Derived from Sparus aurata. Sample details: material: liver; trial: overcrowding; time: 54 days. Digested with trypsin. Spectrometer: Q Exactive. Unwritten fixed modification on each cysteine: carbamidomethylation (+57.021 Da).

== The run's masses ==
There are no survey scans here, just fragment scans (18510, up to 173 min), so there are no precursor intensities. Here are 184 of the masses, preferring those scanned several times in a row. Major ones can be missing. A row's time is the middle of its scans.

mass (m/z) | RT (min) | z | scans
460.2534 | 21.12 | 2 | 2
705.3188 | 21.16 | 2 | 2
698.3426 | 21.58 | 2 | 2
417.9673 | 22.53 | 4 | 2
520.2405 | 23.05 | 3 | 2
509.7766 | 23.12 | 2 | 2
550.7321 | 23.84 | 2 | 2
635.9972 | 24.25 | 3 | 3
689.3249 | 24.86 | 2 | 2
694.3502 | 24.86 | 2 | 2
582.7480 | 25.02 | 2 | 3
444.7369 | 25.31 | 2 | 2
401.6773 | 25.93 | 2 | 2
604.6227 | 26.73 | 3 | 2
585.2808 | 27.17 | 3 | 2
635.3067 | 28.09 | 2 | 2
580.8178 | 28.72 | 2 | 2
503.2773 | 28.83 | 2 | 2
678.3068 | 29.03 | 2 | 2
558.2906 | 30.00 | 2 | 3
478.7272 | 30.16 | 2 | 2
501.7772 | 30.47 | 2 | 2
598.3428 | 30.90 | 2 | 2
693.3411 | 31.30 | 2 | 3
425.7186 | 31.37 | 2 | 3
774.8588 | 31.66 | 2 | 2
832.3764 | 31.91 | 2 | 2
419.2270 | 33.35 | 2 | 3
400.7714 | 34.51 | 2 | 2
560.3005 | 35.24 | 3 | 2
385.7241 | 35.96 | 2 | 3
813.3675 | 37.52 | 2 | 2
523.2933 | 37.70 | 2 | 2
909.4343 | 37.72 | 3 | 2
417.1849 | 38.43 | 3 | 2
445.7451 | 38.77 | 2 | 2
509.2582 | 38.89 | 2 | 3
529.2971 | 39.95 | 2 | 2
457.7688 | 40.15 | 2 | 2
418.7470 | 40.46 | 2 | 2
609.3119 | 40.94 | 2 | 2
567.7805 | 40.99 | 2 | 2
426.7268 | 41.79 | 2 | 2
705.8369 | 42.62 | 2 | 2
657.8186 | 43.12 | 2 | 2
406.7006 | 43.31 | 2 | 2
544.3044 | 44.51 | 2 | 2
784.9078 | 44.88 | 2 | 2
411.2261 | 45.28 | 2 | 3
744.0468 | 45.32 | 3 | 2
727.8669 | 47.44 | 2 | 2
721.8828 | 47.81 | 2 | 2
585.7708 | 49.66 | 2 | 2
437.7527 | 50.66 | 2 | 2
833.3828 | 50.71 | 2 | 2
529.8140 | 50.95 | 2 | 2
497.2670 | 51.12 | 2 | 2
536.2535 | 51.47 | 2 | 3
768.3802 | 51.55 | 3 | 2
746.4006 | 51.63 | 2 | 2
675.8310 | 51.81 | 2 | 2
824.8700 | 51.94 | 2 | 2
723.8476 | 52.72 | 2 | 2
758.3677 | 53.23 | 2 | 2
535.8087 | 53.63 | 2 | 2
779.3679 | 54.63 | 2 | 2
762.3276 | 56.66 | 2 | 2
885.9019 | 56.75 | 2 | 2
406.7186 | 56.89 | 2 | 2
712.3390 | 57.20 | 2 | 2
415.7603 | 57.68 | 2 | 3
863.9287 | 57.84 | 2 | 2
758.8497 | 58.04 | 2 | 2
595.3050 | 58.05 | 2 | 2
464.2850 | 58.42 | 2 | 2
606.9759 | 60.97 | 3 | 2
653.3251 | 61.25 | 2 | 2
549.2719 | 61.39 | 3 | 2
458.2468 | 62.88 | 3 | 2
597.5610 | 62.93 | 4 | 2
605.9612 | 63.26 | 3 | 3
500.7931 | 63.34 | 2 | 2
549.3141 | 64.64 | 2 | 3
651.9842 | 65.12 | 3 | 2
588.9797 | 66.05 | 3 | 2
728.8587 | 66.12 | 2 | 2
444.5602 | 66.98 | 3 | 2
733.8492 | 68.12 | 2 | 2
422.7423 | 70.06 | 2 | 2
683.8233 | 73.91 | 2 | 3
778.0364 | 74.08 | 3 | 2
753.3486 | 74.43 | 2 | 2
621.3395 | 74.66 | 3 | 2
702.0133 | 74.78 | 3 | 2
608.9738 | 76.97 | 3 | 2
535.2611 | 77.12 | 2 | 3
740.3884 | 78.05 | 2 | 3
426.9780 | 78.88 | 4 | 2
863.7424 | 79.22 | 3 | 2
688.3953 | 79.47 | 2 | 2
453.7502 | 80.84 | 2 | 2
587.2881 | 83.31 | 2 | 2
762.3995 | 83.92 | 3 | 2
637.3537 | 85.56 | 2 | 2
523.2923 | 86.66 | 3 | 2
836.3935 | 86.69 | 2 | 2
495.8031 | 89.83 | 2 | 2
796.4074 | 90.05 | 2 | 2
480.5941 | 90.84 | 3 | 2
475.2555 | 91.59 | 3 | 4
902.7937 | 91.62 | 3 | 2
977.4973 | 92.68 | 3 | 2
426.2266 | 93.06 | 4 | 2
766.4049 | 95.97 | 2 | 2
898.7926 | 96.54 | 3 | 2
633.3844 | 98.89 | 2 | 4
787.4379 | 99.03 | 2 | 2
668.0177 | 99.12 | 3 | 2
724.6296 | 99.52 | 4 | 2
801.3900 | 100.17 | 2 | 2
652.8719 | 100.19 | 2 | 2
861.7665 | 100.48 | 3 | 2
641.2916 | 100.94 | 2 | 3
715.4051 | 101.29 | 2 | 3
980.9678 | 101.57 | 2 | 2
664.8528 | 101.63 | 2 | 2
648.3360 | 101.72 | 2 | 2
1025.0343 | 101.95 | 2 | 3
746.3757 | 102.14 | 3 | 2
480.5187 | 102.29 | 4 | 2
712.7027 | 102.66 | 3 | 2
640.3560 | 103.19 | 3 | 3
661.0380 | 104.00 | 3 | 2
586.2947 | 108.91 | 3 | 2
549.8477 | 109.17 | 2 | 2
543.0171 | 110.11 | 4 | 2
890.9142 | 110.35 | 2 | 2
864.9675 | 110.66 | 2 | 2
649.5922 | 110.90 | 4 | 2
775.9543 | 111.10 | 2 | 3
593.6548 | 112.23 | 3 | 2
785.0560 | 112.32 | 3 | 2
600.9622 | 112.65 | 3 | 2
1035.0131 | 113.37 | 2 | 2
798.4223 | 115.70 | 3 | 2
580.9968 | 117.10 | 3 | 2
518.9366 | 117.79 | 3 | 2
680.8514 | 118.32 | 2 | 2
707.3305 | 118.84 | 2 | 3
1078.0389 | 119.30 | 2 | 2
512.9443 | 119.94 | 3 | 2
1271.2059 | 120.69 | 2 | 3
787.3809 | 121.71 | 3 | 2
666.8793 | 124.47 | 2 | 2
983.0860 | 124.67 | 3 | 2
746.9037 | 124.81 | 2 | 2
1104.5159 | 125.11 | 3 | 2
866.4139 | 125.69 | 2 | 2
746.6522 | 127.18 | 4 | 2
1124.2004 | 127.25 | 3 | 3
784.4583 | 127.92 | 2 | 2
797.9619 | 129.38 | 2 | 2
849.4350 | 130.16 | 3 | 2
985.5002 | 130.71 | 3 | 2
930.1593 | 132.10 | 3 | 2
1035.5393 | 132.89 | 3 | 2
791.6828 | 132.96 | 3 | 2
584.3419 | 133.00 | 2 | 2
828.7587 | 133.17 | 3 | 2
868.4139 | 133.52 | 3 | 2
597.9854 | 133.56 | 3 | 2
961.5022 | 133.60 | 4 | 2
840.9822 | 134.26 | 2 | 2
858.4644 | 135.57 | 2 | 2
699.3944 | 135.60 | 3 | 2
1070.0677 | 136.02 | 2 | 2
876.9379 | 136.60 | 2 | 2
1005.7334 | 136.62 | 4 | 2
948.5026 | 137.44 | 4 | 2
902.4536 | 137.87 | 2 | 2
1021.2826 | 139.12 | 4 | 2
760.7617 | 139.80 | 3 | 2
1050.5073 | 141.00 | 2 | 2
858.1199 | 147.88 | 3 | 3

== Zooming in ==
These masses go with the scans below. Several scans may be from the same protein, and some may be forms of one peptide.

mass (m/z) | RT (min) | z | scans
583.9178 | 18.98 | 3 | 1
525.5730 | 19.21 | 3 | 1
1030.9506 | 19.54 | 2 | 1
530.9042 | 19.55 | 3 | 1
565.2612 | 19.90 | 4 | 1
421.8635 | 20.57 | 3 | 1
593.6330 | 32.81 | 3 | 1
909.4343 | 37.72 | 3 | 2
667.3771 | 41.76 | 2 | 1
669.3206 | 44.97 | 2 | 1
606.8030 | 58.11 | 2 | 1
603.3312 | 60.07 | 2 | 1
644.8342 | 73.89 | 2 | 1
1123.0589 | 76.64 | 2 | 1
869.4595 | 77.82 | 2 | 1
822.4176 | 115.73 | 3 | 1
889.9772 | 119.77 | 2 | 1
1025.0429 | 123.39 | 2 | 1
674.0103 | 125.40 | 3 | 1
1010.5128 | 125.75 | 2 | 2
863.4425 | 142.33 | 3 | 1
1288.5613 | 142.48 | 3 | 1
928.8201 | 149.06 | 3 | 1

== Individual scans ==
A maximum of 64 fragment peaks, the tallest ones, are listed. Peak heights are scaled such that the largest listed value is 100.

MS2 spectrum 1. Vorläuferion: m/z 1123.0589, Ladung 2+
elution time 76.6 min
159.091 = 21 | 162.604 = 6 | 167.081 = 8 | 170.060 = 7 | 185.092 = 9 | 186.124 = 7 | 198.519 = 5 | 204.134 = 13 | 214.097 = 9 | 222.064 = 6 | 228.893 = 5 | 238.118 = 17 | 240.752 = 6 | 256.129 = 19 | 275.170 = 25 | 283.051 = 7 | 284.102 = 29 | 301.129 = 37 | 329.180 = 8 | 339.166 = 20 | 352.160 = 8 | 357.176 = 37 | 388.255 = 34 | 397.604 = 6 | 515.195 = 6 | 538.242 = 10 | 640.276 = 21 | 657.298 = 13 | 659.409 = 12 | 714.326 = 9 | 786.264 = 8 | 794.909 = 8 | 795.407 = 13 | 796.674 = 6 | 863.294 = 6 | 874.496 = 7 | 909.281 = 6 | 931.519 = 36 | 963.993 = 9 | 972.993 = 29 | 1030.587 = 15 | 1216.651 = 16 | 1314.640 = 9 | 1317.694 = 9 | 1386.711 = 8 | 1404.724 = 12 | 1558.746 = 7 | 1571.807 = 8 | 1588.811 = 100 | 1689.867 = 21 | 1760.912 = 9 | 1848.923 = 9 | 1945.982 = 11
Best hit: WNPSATPSSTGEVGSQTGIIAGK
Conf.: very strong, 99%
Peak labels: 204.134 is y2; 275.170 is y3; 388.255 is y4; 659.409 is y7; 874.496 is y9; 931.519 is y10; 1030.587 is y11; 1216.651 is y13; 1317.694 is y14; 1404.724 is y15; 1588.811 is y17; 794.909 is y17++; 1689.867 is y18; 1760.912 is y19; 972.993 is y21++; 301.129 is b2; 657.298 is b6; 186.124 is y2-H2O; 1386.711 is y15-H2O; 963.993 is y21-H2O++; 284.102 is b2-NH3; 538.242 is b5-H2O; 640.276 is b6-NH3; 167.081 is internal-PS-H2O; 185.092 is internal-PS; 238.118 is internal-PSA-H2O; 256.129 is internal-PSA; 357.176 is internal-PSAT; 159.091 is immonium W; 795.407 is y17++ isotope

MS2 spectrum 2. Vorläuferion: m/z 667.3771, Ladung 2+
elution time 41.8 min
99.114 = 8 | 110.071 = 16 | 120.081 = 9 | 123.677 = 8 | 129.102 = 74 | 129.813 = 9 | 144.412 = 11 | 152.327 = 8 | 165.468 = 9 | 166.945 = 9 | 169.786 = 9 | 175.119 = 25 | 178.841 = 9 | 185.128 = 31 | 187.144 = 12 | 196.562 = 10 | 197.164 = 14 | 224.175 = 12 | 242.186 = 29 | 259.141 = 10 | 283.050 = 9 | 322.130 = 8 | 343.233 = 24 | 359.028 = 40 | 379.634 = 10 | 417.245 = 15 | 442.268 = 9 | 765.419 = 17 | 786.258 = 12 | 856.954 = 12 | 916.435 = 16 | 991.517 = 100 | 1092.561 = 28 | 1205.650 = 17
Best hit: KLTPEQYVVTR
Conf.: very strong, 99%
Peak labels: 175.119 is y1; 765.419 is y6; 991.517 is y8; 1092.561 is y9; 1205.650 is y10; 242.186 is b2; 343.233 is b3; 259.141 is y2-NH3; 224.175 is b2-H2O

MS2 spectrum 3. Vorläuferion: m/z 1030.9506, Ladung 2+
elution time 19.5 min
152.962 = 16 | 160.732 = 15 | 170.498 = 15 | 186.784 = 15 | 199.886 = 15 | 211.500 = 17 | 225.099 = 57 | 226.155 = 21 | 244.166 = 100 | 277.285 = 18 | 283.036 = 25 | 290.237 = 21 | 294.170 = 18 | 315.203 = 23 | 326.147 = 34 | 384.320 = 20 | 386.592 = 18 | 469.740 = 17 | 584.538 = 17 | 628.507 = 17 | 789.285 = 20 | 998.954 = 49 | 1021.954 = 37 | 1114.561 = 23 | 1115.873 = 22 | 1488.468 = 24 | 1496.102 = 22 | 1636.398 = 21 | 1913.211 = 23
Best hit: SHTGGSM(ox)DGTANSNVDQAAPK
Conf.: strong, 90%
Peak labels: 244.166 is y2; 315.203 is y3; 1114.561 is y11; 225.099 is b2; 326.147 is b3; 789.285 is b8; 226.155 is y2-H2O; 998.954 is precursor-CH4SO++; 1021.954 is precursor-H2O++

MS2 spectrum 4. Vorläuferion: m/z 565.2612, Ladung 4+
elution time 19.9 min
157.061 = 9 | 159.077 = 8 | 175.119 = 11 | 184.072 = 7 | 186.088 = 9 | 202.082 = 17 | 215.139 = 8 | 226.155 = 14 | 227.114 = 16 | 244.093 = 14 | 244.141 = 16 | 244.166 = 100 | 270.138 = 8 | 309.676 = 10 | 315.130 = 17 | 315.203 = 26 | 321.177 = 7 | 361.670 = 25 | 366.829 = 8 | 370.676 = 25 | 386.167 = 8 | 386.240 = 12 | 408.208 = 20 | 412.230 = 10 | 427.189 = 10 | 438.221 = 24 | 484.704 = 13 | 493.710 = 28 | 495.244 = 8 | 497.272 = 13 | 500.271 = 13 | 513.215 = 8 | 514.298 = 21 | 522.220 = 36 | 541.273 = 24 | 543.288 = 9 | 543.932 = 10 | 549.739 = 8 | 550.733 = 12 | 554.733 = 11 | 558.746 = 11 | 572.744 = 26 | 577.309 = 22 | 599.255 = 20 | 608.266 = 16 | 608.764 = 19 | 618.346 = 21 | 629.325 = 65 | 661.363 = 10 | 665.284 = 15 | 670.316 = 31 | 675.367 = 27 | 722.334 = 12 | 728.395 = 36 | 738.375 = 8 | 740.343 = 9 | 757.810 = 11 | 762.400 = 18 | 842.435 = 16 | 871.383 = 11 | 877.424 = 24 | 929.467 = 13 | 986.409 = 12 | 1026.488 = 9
Against scan 3, the neutral mass is about 197.13 Da heavier. The peaks in common include scan 3's y2 and y3. Shifted by that mass: scan 3's b8 to 986.409 (b10 here).
Best hit: GRSHTGGSMDGTANSNVDQAAPK
Conf.: very strong, 99%
Peak labels: 244.166 is y2; 315.203 is y3; 386.240 is y4; 514.298 is y5; 629.325 is y6; 728.395 is y7; 842.435 is y8; 929.467 is y9; 438.221 is b4; 270.138 is b5++; 740.343 is b8; 370.676 is b8++; 871.383 is b9; 986.409 is b10; 493.710 is b10++; 522.220 is b11++; 572.744 is b12++; 608.266 is b13++; 665.284 is b14++; 226.155 is y2-H2O; 497.272 is y5-NH3; 1026.488 is y10-NH3; 722.334 is b8-H2O; 361.670 is b8-H2O++; 427.189 is b9-H2O++; 484.704 is b10-H2O++; 513.215 is b11-H2O++; 599.255 is b13-H2O++; 159.077 is internal-TG; 184.072 is internal-NS-H2O; 186.088 is internal-AN; 202.082 is internal-NS; 244.093 is internal-DQ; 244.141 is internal-RS; 315.130 is internal-DQA; 386.167 is internal-DQAA; 608.764 is b13++ isotope

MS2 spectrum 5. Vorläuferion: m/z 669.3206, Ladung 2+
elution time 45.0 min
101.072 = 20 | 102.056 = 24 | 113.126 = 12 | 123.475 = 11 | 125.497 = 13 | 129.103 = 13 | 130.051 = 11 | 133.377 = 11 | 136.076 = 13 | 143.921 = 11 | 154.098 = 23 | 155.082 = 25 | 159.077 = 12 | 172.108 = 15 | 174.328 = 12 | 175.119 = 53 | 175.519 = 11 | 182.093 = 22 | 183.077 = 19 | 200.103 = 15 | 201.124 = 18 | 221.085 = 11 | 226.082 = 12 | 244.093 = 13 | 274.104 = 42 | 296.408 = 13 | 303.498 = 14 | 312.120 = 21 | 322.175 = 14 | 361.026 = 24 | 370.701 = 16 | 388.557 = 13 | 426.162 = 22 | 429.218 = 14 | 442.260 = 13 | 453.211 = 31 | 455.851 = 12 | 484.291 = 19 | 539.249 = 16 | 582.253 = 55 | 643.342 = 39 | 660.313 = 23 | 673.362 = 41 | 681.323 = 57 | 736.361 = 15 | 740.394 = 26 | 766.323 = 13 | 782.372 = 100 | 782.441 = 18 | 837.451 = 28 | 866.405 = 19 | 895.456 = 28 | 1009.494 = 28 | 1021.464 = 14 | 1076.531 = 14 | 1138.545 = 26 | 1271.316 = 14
Best hit: QAENLTVEYDR
Conf.: very strong, 99%
Peak labels: 175.119 is y1; 453.211 is y3; 582.253 is y4; 681.323 is y5; 782.372 is y6; 895.456 is y7; 1009.494 is y8; 1138.545 is y9; 200.103 is b2; 182.093 is b2-H2O; 183.077 is b2-NH3; 312.120 is b3-NH3; 426.162 is b4-NH3; 539.249 is b5-NH3; 101.072 is a1; 172.108 is a2; 660.313 is precursor-H2O++; 201.124 is internal-TV; 226.082 is internal-EN-H2O; 244.093 is internal-EN; 102.056 is immonium E; 136.076 is immonium Y

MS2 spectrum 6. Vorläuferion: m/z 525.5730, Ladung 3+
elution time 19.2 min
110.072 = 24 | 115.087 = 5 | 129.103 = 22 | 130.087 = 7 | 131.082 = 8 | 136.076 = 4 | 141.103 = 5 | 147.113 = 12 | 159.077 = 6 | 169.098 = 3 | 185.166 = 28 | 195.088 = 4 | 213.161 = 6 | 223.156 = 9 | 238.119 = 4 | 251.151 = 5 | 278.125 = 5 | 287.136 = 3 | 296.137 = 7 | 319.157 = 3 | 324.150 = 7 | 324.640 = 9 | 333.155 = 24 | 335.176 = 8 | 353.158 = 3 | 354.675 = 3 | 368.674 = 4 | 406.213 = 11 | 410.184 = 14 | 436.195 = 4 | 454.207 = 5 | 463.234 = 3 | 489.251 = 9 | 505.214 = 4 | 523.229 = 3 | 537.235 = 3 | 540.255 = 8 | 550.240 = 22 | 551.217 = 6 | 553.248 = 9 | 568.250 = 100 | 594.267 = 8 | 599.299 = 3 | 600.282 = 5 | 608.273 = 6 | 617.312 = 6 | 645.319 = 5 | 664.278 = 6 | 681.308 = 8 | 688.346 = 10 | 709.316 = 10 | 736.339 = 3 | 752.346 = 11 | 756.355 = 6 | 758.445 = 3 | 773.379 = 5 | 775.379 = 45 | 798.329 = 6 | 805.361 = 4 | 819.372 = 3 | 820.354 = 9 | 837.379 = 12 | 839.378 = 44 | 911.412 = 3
Best hit: SAHGTNPASAQM(ox)AGMK
Conf.: very strong, 99%
Peak labels: 147.113 is y1; 335.176 is y3; 406.213 is y4; 553.248 is y5; 681.308 is y6; 752.346 is y7; 839.378 is y8; 159.077 is b2; 296.137 is b3; 353.158 is b4; 454.207 is b5; 568.250 is b6; 333.155 is b7++; 736.339 is b8; 368.674 is b8++; 129.103 is y1-H2O; 130.087 is y1-NH3; 489.251 is y5-CH4SO; 617.312 is y6-CH4SO; 664.278 is y6-NH3; 688.346 is y7-CH4SO; 775.379 is y8-CH4SO; 278.125 is b3-H2O; 436.195 is b5-H2O; 550.240 is b6-H2O; 551.217 is b6-NH3; 324.150 is b7-H2O++; 324.640 is b7-NH3++; 805.361 is b9-H2O; 131.082 is a2; 540.255 is a6; 141.103 is internal-PA-CO; 169.098 is internal-PA; 195.088 is internal-HG; 287.136 is internal-SAQ; 110.072 is immonium H
Apparently also in the isolation window: LVQTAM(ox)NEK (2+), giving 213.161 is b2; 537.235 is y4; 608.273 is y5; 709.316 is y6; 837.379 is y7

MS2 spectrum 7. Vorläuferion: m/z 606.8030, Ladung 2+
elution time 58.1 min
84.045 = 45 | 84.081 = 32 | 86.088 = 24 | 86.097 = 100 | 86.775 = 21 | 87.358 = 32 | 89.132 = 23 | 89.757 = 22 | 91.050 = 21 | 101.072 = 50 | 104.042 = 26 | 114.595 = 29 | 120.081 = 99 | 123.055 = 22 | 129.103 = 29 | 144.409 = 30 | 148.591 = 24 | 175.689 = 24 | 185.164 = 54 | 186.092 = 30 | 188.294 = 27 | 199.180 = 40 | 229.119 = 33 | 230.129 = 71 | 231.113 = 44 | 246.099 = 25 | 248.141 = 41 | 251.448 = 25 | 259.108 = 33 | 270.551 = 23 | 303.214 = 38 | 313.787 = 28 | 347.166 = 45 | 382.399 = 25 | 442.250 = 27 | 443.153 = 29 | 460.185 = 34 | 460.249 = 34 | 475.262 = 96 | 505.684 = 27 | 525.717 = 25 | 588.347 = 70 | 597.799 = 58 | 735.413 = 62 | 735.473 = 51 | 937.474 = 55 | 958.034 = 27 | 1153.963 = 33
Best hit: QFSDFLGDRK
Conf.: very strong, 99%
Peak labels: 303.214 is y2; 475.262 is y4; 588.347 is y5; 735.413 is y6; 937.474 is y8; 129.103 is y1-H2O; 259.108 is b2-NH3; 460.185 is b4-H2O; 101.072 is a1; 248.141 is a2; 597.799 is precursor-H2O++; 84.045 is immonium Q-NH3; 84.081 is immonium K-NH3; 86.097 is immonium L/I; 120.081 is immonium F

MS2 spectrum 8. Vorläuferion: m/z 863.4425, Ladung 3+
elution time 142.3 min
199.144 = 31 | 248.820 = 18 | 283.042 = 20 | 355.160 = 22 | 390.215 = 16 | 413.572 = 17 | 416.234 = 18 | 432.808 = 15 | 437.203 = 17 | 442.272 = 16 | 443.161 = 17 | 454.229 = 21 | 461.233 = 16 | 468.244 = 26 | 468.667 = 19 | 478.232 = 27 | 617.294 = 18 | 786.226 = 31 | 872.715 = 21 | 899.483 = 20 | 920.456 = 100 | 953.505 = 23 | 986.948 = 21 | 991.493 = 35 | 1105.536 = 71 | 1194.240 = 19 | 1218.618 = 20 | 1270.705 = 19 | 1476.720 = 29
Best hit: VVDASIMPSIVSGNLNAPTIMMAEK
Conf.: strong, 90%
Peak labels: 478.232 is y4; 920.456 is y8; 991.493 is y9; 1105.536 is y10; 1218.618 is y11; 1476.720 is y14; 199.144 is b2; 454.229 is b5-H2O

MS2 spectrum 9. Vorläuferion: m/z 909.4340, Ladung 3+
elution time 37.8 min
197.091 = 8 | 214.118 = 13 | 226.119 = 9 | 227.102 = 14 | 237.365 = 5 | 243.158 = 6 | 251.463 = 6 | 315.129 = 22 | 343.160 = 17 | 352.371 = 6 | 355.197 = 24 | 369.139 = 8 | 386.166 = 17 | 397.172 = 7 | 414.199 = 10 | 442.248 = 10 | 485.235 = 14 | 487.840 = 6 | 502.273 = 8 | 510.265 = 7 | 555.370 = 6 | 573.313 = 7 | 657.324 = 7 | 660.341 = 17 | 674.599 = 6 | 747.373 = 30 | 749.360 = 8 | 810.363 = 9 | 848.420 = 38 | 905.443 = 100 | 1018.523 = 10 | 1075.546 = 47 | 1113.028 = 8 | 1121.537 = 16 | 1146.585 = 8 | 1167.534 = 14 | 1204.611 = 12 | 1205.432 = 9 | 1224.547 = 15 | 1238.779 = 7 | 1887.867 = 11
Best hit: VNEAAPEKPQDDTGAGAGLGTSSANVNR
Conf.: very strong, 99%
Peak labels: 502.273 is y4; 573.313 is y5; 660.341 is y6; 747.373 is y7; 848.420 is y8; 905.443 is y9; 1018.523 is y10; 1075.546 is y11; 1146.585 is y12; 1887.867 is y20; 1121.537 is y23++; 214.118 is b2; 343.160 is b3; 414.199 is b4; 485.235 is b5; 1113.028 is b24++; 197.091 is b2-NH3; 397.172 is b4-NH3; 226.119 is internal-PQ; 227.102 is internal-PE; 315.129 is internal-NEA; 355.197 is internal-PEK; 386.166 is internal-NEAA

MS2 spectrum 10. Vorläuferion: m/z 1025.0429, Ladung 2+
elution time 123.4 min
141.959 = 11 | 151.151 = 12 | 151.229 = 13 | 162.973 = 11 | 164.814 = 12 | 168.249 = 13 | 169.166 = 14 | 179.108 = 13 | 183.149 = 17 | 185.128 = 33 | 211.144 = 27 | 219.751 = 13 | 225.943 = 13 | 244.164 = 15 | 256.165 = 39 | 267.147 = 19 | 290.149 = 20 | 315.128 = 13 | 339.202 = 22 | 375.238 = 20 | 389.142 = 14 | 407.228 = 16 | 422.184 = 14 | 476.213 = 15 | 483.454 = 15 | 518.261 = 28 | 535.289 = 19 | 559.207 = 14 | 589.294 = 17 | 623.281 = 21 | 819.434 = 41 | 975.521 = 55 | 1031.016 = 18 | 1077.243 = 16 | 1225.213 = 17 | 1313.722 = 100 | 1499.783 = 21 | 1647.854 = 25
Best hit: IAAFFGEPIQGVGGAVQYPK
Conf.: strong, 90%
Peak labels: 244.164 is y2; 407.228 is y3; 535.289 is y4; 819.434 is y8; 975.521 is y10; 1313.722 is y13; 1499.783 is y15; 185.128 is b2; 256.165 is b3; 518.261 is y4-NH3; 183.149 is internal-PI-CO; 211.144 is internal-PI; 290.149 is internal-AAF; 339.202 is internal-PIQ

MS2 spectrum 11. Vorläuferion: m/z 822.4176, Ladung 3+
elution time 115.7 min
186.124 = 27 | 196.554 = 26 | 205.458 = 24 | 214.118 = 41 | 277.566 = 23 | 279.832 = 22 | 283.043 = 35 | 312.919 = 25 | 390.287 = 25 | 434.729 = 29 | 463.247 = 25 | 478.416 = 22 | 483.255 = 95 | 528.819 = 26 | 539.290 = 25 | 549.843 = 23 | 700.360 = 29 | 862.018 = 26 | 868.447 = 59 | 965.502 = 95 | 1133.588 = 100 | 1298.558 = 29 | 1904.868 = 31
Best hit: NVISAFGLSEDQAPAPPAVAPEER
Conf.: weak, 60%
Peak labels: 700.360 is y6; 868.447 is y8; 434.729 is y8++; 965.502 is y9; 483.255 is y9++; 1133.588 is y11; 214.118 is b2; 186.124 is a2

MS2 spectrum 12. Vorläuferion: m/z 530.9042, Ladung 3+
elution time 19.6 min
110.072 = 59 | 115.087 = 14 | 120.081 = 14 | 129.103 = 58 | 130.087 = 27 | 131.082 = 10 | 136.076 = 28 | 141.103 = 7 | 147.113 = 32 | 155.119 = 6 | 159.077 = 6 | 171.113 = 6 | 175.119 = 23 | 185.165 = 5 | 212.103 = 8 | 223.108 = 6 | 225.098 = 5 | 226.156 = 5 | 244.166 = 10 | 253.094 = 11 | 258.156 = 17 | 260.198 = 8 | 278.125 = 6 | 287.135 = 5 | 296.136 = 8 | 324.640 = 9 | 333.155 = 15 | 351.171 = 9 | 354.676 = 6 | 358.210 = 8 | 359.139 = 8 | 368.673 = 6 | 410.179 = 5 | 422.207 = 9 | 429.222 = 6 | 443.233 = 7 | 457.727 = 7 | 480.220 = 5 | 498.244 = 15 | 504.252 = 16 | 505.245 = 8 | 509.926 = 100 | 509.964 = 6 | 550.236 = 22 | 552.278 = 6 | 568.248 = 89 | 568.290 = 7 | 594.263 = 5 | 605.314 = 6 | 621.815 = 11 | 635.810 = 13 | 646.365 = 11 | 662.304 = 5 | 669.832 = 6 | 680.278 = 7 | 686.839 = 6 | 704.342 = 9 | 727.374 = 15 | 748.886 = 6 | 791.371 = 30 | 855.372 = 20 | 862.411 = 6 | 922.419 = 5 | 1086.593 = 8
Relative to scan 6, this peptide measures about 15.99 Da heavier. Recurring here: that scan's b2, b3, b6, b7++, b8++ and y1. Moved by the same mass: that scan's y3 to 351.171, y4 to 422.207, y8 to 855.372.
Best hit: SAHGTNPASAQM(ox)AGM(ox)K
Conf.: very strong, 99%
Peak labels: 147.113 is y1; 351.171 is y3; 422.207 is y4; 855.372 is y8; 159.077 is b2; 296.136 is b3; 568.248 is b6; 333.155 is b7++; 368.673 is b8++; 129.103 is y1-H2O; 130.087 is y1-NH3; 358.210 is y4-CH4SO; 505.245 is y5-CH4SO; 680.278 is y6-NH3; 704.342 is y7-CH4SO; 791.371 is y8-CH4SO; 862.411 is y9-CH4SO; 278.125 is b3-H2O; 550.236 is b6-H2O; 324.640 is b7-NH3++; 131.082 is a2; 287.135 is internal-SAQ; 410.179 is internal-HGTN; 110.072 is immonium H

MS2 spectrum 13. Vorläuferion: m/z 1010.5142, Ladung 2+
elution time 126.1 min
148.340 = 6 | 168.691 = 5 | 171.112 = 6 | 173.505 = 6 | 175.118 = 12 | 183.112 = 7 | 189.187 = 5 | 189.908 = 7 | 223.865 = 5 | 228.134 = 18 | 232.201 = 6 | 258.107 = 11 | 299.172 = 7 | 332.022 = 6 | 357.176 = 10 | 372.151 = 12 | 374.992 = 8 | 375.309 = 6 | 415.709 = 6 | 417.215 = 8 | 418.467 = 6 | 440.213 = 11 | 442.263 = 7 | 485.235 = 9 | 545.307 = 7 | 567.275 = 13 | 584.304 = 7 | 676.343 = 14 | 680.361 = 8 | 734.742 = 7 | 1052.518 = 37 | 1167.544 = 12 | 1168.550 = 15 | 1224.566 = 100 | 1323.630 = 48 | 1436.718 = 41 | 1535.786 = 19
Best hit: LNAGEVIVGDGGYVMQLER
Conf.: weak, 50%
Alternatives: LNAGEVLVGDGGYVMQLER - weak, 50%
The I/L forms fit the peaks equally well.
Peak labels under the best match: 175.118 is y1; 545.307 is y4; 676.343 is y5; 1052.518 is y9; 1167.544 is y10; 1224.566 is y11; 1323.630 is y12; 1436.718 is y13; 1535.786 is y14; 228.134 is b2; 299.172 is b3; 485.235 is b5; 584.304 is b6; 567.275 is b6-NH3; 680.361 is b7-NH3; 258.107 is internal-AGE; 357.176 is internal-AGEV; 372.151 is internal-NAGE; 1168.550 is y10 isotope

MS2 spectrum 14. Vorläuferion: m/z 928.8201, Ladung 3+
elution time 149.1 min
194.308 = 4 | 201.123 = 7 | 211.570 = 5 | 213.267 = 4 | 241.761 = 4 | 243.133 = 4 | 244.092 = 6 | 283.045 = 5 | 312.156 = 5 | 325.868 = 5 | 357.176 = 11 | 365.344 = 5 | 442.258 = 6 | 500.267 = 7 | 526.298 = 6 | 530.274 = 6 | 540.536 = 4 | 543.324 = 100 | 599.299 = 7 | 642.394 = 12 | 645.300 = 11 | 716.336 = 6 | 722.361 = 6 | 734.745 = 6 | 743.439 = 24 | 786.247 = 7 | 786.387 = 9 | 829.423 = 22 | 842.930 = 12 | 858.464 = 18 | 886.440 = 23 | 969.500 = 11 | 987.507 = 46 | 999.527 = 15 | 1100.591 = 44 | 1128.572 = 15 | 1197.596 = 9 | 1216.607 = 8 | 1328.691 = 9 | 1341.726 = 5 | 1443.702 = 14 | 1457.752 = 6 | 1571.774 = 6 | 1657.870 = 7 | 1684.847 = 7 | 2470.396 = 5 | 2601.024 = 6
Best hit: REMLDALGLESIDQLIEDTVPASIR
Conf.: very strong, 99%
Peak labels: 543.324 is y5; 642.394 is y6; 743.439 is y7; 858.464 is y8; 987.507 is y9; 1100.591 is y10; 1341.726 is y12; 530.274 is b4; 645.300 is b5; 716.336 is b6; 829.423 is b7; 886.440 is b8; 999.527 is b9; 500.267 is b9++; 1128.572 is b10; 1328.691 is b12; 1443.702 is b13; 722.361 is b13++; 1571.774 is b14; 786.387 is b14++; 1684.847 is b15; 842.930 is b15++; 526.298 is y5-NH3; 969.500 is y9-H2O; 1197.596 is b11-H2O; 599.299 is b11-H2O++; 201.123 is internal-SI; 243.133 is internal-LE; 244.092 is internal-DQ; 357.176 is internal-IDQ

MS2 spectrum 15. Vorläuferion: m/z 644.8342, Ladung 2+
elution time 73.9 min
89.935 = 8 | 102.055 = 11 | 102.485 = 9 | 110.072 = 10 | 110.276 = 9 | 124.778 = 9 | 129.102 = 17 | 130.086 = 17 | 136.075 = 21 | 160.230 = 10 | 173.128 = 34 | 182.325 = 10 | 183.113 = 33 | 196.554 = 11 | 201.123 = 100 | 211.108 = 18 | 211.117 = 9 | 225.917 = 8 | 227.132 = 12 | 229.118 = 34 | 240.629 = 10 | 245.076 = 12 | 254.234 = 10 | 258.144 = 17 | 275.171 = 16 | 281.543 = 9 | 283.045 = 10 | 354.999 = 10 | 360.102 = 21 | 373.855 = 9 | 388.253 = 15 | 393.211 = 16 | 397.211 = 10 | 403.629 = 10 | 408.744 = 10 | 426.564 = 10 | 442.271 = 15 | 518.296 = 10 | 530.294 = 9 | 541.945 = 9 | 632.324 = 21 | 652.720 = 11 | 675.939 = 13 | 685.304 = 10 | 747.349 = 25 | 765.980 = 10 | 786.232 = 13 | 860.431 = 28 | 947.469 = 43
Best hit: EVLSLDDEIQK
Conf.: very strong, 99%
Peak labels: 275.171 is y2; 388.253 is y3; 632.324 is y5; 747.349 is y6; 860.431 is y7; 947.469 is y8; 229.118 is b2; 129.102 is y1-H2O; 130.086 is y1-NH3; 258.144 is y2-NH3; 211.108 is b2-H2O; 102.055 is a1; 201.123 is a2; 245.076 is internal-DE; 360.102 is internal-DDE

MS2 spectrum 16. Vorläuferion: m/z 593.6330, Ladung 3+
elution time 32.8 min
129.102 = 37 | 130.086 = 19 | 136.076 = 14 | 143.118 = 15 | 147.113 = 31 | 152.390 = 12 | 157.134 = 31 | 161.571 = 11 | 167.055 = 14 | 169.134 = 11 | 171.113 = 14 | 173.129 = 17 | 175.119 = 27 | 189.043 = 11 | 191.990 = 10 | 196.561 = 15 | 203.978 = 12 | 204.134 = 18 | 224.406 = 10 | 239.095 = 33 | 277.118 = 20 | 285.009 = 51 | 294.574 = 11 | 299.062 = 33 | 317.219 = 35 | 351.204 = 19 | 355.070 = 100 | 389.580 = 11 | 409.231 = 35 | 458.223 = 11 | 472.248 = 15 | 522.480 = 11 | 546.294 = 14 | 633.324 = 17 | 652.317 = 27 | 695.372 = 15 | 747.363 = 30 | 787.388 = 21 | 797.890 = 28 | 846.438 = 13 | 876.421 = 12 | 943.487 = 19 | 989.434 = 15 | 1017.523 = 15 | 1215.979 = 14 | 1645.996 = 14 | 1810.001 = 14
Best hit: WATHGVPSPVNSHPHR
Conf.: very strong, 99%
Peak labels: 175.119 is y1; 409.231 is y3; 546.294 is y4; 633.324 is y5; 747.363 is y6; 846.438 is y7; 943.487 is y8; 472.248 is y8++; 652.317 is b6; 458.223 is b9-H2O++

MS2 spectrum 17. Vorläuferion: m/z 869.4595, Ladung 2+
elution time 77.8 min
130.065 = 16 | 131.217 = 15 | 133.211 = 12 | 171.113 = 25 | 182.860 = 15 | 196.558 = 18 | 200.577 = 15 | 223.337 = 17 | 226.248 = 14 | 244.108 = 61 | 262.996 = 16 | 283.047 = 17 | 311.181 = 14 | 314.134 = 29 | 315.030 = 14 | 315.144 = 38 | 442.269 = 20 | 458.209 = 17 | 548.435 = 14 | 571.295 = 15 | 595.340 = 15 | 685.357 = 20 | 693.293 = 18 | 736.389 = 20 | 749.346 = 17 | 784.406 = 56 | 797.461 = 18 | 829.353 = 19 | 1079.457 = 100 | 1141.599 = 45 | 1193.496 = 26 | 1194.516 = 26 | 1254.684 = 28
Best hit: GLPTDITNESHLTAIR
Conf.: strong, 90%
Peak labels: 797.461 is y7; 1141.599 is y10; 571.295 is y10++; 1254.684 is y11; 685.357 is y12++; 784.406 is y14++; 171.113 is b2; 314.134 is internal-PTD

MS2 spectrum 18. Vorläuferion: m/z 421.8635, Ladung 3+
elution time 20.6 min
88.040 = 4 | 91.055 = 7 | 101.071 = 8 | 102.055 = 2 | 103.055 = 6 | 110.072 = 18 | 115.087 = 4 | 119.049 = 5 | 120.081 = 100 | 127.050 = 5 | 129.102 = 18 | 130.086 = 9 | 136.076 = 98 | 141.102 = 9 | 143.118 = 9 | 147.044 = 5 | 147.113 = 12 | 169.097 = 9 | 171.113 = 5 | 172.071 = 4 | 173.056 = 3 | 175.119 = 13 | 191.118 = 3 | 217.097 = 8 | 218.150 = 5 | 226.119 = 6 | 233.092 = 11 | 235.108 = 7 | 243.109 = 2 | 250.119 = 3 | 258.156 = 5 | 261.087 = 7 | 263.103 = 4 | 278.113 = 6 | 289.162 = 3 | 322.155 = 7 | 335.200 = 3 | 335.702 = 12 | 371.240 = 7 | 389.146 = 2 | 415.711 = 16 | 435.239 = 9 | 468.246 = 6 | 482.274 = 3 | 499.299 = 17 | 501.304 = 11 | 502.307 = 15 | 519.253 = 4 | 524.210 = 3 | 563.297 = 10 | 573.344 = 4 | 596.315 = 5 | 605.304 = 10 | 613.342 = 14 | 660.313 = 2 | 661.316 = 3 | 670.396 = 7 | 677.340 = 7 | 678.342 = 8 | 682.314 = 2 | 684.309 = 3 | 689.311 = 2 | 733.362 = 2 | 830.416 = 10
Best hit: FDGNPQHSYAK
Conf.: very strong, 99%
Peak labels: 147.113 is y1; 218.150 is y2; 468.246 is y4; 605.304 is y5; 733.362 is y6; 830.416 is y7; 415.711 is y7++; 263.103 is b2; 129.102 is y1-H2O; 130.086 is y1-NH3; 235.108 is a2; 172.071 is internal-GN; 173.056 is internal-DG; 226.119 is internal-PQ; 684.309 is internal-PQHSYA; 88.040 is immonium D; 101.071 is immonium Q; 110.072 is immonium H; 120.081 is immonium F; 136.076 is immonium Y

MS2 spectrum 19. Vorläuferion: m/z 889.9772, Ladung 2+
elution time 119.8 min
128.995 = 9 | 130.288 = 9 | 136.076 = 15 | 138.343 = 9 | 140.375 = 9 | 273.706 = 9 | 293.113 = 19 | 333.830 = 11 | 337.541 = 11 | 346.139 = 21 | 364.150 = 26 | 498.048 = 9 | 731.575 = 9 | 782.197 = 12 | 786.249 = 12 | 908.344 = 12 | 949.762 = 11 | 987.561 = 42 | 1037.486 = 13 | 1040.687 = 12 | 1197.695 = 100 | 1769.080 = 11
Best hit: EYAAFPLPFIRPETK
Conf.: strong, 90%
Peak labels: 987.561 is y8; 1197.695 is y10; 293.113 is b2; 364.150 is b3; 346.139 is b3-H2O; 136.076 is immonium Y

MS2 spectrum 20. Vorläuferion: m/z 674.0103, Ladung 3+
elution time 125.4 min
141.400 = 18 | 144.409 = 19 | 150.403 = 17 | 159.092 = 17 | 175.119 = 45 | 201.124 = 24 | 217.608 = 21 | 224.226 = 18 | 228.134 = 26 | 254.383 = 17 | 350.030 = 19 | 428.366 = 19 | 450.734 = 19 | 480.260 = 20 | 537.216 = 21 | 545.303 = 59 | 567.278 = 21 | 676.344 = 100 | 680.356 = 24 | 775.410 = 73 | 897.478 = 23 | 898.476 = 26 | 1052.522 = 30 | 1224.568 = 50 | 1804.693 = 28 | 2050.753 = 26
Best hit: LNAGEVIVGDGGYVMQLER
Conf.: weak, 45%
Alternatives: LNAGEVLVGDGGYVMQLER - weak, 45%
The I/L forms fit the peaks equally well.
Peak labels under the best match: 175.119 is y1; 545.303 is y4; 676.344 is y5; 775.410 is y6; 1052.522 is y9; 1224.568 is y11; 228.134 is b2; 567.278 is b6-NH3; 680.356 is b7-NH3

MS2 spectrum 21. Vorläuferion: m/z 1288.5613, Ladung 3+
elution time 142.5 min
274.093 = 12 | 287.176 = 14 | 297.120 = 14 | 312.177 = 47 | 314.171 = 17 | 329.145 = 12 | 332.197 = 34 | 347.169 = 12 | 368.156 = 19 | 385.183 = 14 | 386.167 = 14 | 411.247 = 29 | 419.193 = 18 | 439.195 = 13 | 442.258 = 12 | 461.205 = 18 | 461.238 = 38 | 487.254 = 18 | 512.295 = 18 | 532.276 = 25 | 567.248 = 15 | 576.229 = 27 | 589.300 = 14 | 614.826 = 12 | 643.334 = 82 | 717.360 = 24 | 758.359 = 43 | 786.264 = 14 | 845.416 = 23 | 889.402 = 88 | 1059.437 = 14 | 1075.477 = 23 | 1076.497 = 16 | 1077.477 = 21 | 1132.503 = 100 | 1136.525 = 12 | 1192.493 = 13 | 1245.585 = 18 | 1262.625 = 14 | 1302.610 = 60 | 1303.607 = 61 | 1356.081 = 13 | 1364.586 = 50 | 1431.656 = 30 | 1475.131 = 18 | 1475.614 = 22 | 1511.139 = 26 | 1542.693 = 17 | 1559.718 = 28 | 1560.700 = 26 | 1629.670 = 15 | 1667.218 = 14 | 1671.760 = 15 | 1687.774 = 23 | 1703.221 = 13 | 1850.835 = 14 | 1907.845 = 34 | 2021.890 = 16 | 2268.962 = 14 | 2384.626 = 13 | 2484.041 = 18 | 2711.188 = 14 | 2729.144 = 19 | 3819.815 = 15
Best hit: AFIEAGQQAGYPFTDDMNGYQQEGLGWMDMTVHR
Conf.: strong, 90%
Peak labels: 312.177 is y2; 411.247 is y3; 512.295 is y4; 643.334 is y5; 758.359 is y6; 889.402 is y7; 1075.477 is y8; 1132.503 is y9; 1245.585 is y10; 1302.610 is y11; 1431.656 is y12; 1559.718 is y13; 1687.774 is y14; 1850.835 is y15; 1907.845 is y16; 2021.890 is y17; 2484.041 is y21; 1364.586 is y23++; 332.197 is b3; 461.238 is b4; 532.276 is b5; 589.300 is b6; 717.360 is b7; 845.416 is b8; 1136.525 is b11; 1542.693 is y13-NH3; 1356.081 is y23-NH3++; 1629.670 is y28-NH3++; 314.171 is internal-IEA; 368.156 is internal-QQE-H2O; 385.183 is internal-AGQQ; 386.167 is internal-QQE; 461.205 is internal-PFTD; 576.229 is internal-PFTDD; 1303.607 is y11 isotope

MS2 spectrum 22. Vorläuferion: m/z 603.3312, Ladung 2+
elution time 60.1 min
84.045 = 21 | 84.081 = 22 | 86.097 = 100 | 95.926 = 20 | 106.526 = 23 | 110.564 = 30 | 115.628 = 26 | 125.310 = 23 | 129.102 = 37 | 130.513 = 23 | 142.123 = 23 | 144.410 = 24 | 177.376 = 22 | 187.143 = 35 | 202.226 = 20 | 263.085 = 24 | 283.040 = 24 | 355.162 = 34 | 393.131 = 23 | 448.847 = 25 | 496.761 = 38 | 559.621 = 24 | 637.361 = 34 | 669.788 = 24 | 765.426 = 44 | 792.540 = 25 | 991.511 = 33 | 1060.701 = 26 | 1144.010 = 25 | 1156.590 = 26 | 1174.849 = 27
Best hit: LTPEQYVVTR
Conf.: strong, 90%
Peak labels: 637.361 is y5; 765.426 is y6; 991.511 is y8; 187.143 is a2; 355.162 is internal-PEQ; 84.045 is immonium E-H2O; 86.097 is immonium L/I

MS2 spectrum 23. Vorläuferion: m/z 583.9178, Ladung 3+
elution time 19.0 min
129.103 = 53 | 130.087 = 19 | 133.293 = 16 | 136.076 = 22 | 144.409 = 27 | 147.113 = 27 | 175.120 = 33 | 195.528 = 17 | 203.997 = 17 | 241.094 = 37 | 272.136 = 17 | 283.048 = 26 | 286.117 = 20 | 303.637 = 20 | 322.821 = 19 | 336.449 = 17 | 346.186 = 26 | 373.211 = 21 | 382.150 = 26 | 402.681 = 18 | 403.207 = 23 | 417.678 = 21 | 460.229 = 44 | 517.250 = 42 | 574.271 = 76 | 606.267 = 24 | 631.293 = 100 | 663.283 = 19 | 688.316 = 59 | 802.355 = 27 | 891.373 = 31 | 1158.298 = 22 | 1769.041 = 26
Best hit: RDGGYGGGGGGGGGGGGGGGGGGR
Conf.: very strong, 99%
Peak labels: 175.120 is y1; 346.186 is y4; 403.207 is y5; 460.229 is y6; 517.250 is y7; 574.271 is y8; 631.293 is y9; 688.316 is y10; 802.355 is y12; 272.136 is b2; 606.267 is b6; 303.637 is b6++; 663.283 is b7; 417.678 is b10++; 891.373 is b11; 136.076 is immonium Y

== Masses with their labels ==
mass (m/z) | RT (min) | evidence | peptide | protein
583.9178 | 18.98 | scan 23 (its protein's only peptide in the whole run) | RDGGYGGGGGGGGGGGGGGGGGGR | RRM domain-containing protein (A0A671Z320) (rests on one peptide)
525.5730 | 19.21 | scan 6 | SAHGTNPASAQM(ox)AGMK | GLDC
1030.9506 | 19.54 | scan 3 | SHTGGSM(ox)DGTANSNVDQAAPK | NDRG1
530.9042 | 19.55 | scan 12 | SAHGTNPASAQM(ox)AGM(ox)K | GLDC
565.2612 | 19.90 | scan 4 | GRSHTGGSMDGTANSNVDQAAPK | NDRG1
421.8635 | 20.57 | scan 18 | FDGNPQHSYAK | CARS1
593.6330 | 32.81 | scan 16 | WATHGVPSPVNSHPHR | GFPT1
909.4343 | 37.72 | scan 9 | VNEAAPEKPQDDTGAGAGLGTSSANVNR | UBR4
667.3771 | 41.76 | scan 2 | KLTPEQYVVTR | msrb2
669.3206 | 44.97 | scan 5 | QAENLTVEYDR | BCAP31
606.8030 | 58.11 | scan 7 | QFSDFLGDRK | GSTM3
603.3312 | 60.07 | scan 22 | LTPEQYVVTR | msrb2
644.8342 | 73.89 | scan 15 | EVLSLDDEIQK | GFPT1
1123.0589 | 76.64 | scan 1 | WNPSATPSSTGEVGSQTGIIAGK | AGL
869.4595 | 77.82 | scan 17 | GLPTDITNESHLTAIR | AGL
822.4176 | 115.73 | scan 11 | NVISAFGLSEDQAPAPPAVAPEER (uncertain) | TFG, if the peptide is right
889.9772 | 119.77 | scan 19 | EYAAFPLPFIRPETK | GLDC
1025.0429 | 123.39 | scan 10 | IAAFFGEPIQGVGGAVQYPK | AGXT2
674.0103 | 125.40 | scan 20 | LNAGEVIVGDGGYVMQLER (I or L uncertain) | Betaine--homocysteine S-methyltransferase 1-like (A0A671UZA2)
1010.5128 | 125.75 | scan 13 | LNAGEVIVGDGGYVMQLER (I or L uncertain) | Betaine--homocysteine S-methyltransferase 1-like (A0A671UZA2)
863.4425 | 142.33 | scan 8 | VVDASIMPSIVSGNLNAPTIMMAEK | CHDH
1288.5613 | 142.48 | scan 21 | AFIEAGQQAGYPFTDDMNGYQQEGLGWMDMTVHR | CHDH
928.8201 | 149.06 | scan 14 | REMLDALGLESIDQLIEDTVPASIR | GLDC

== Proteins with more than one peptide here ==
- Scans 1 and 17: 2 peptides of Glycogen debranching enzyme (AGL, A0A671UB96). These scans cover residues 270-285 and 681-703 of its 1536 residues.
- Scans 2 and 22: 2 peptides of Peptide-methionine (R)-S-oxide reductase (msrb2, A0A671WAF9). These scans cover residues 55-65 of its 186 residues.
- Scans 3 and 4: 2 peptides of N-myc downstream regulated 1a (NDRG1, A0A671YEM3). These scans cover residues 369-391 of its 397 residues.
- Scans 6, 12, 14 and 19: 3 peptides of Glycine cleavage system P protein (GLDC, A0A671UM37). These scans cover residues 75-99, 648-663 and 966-980 of its 1018 residues.
- Scans 8 and 21: 2 peptides of Choline dehydrogenase (CHDH, A0A671YNX8). These scans cover residues 289-322 and 630-654 of its 682 residues.
- Scans 15 and 16: 2 peptides of glutamine--fructose-6-phosphate transaminase (isomerizing) (GFPT1, A0A671UJ77). These scans cover residues 96-111 and 520-530 of its 682 residues.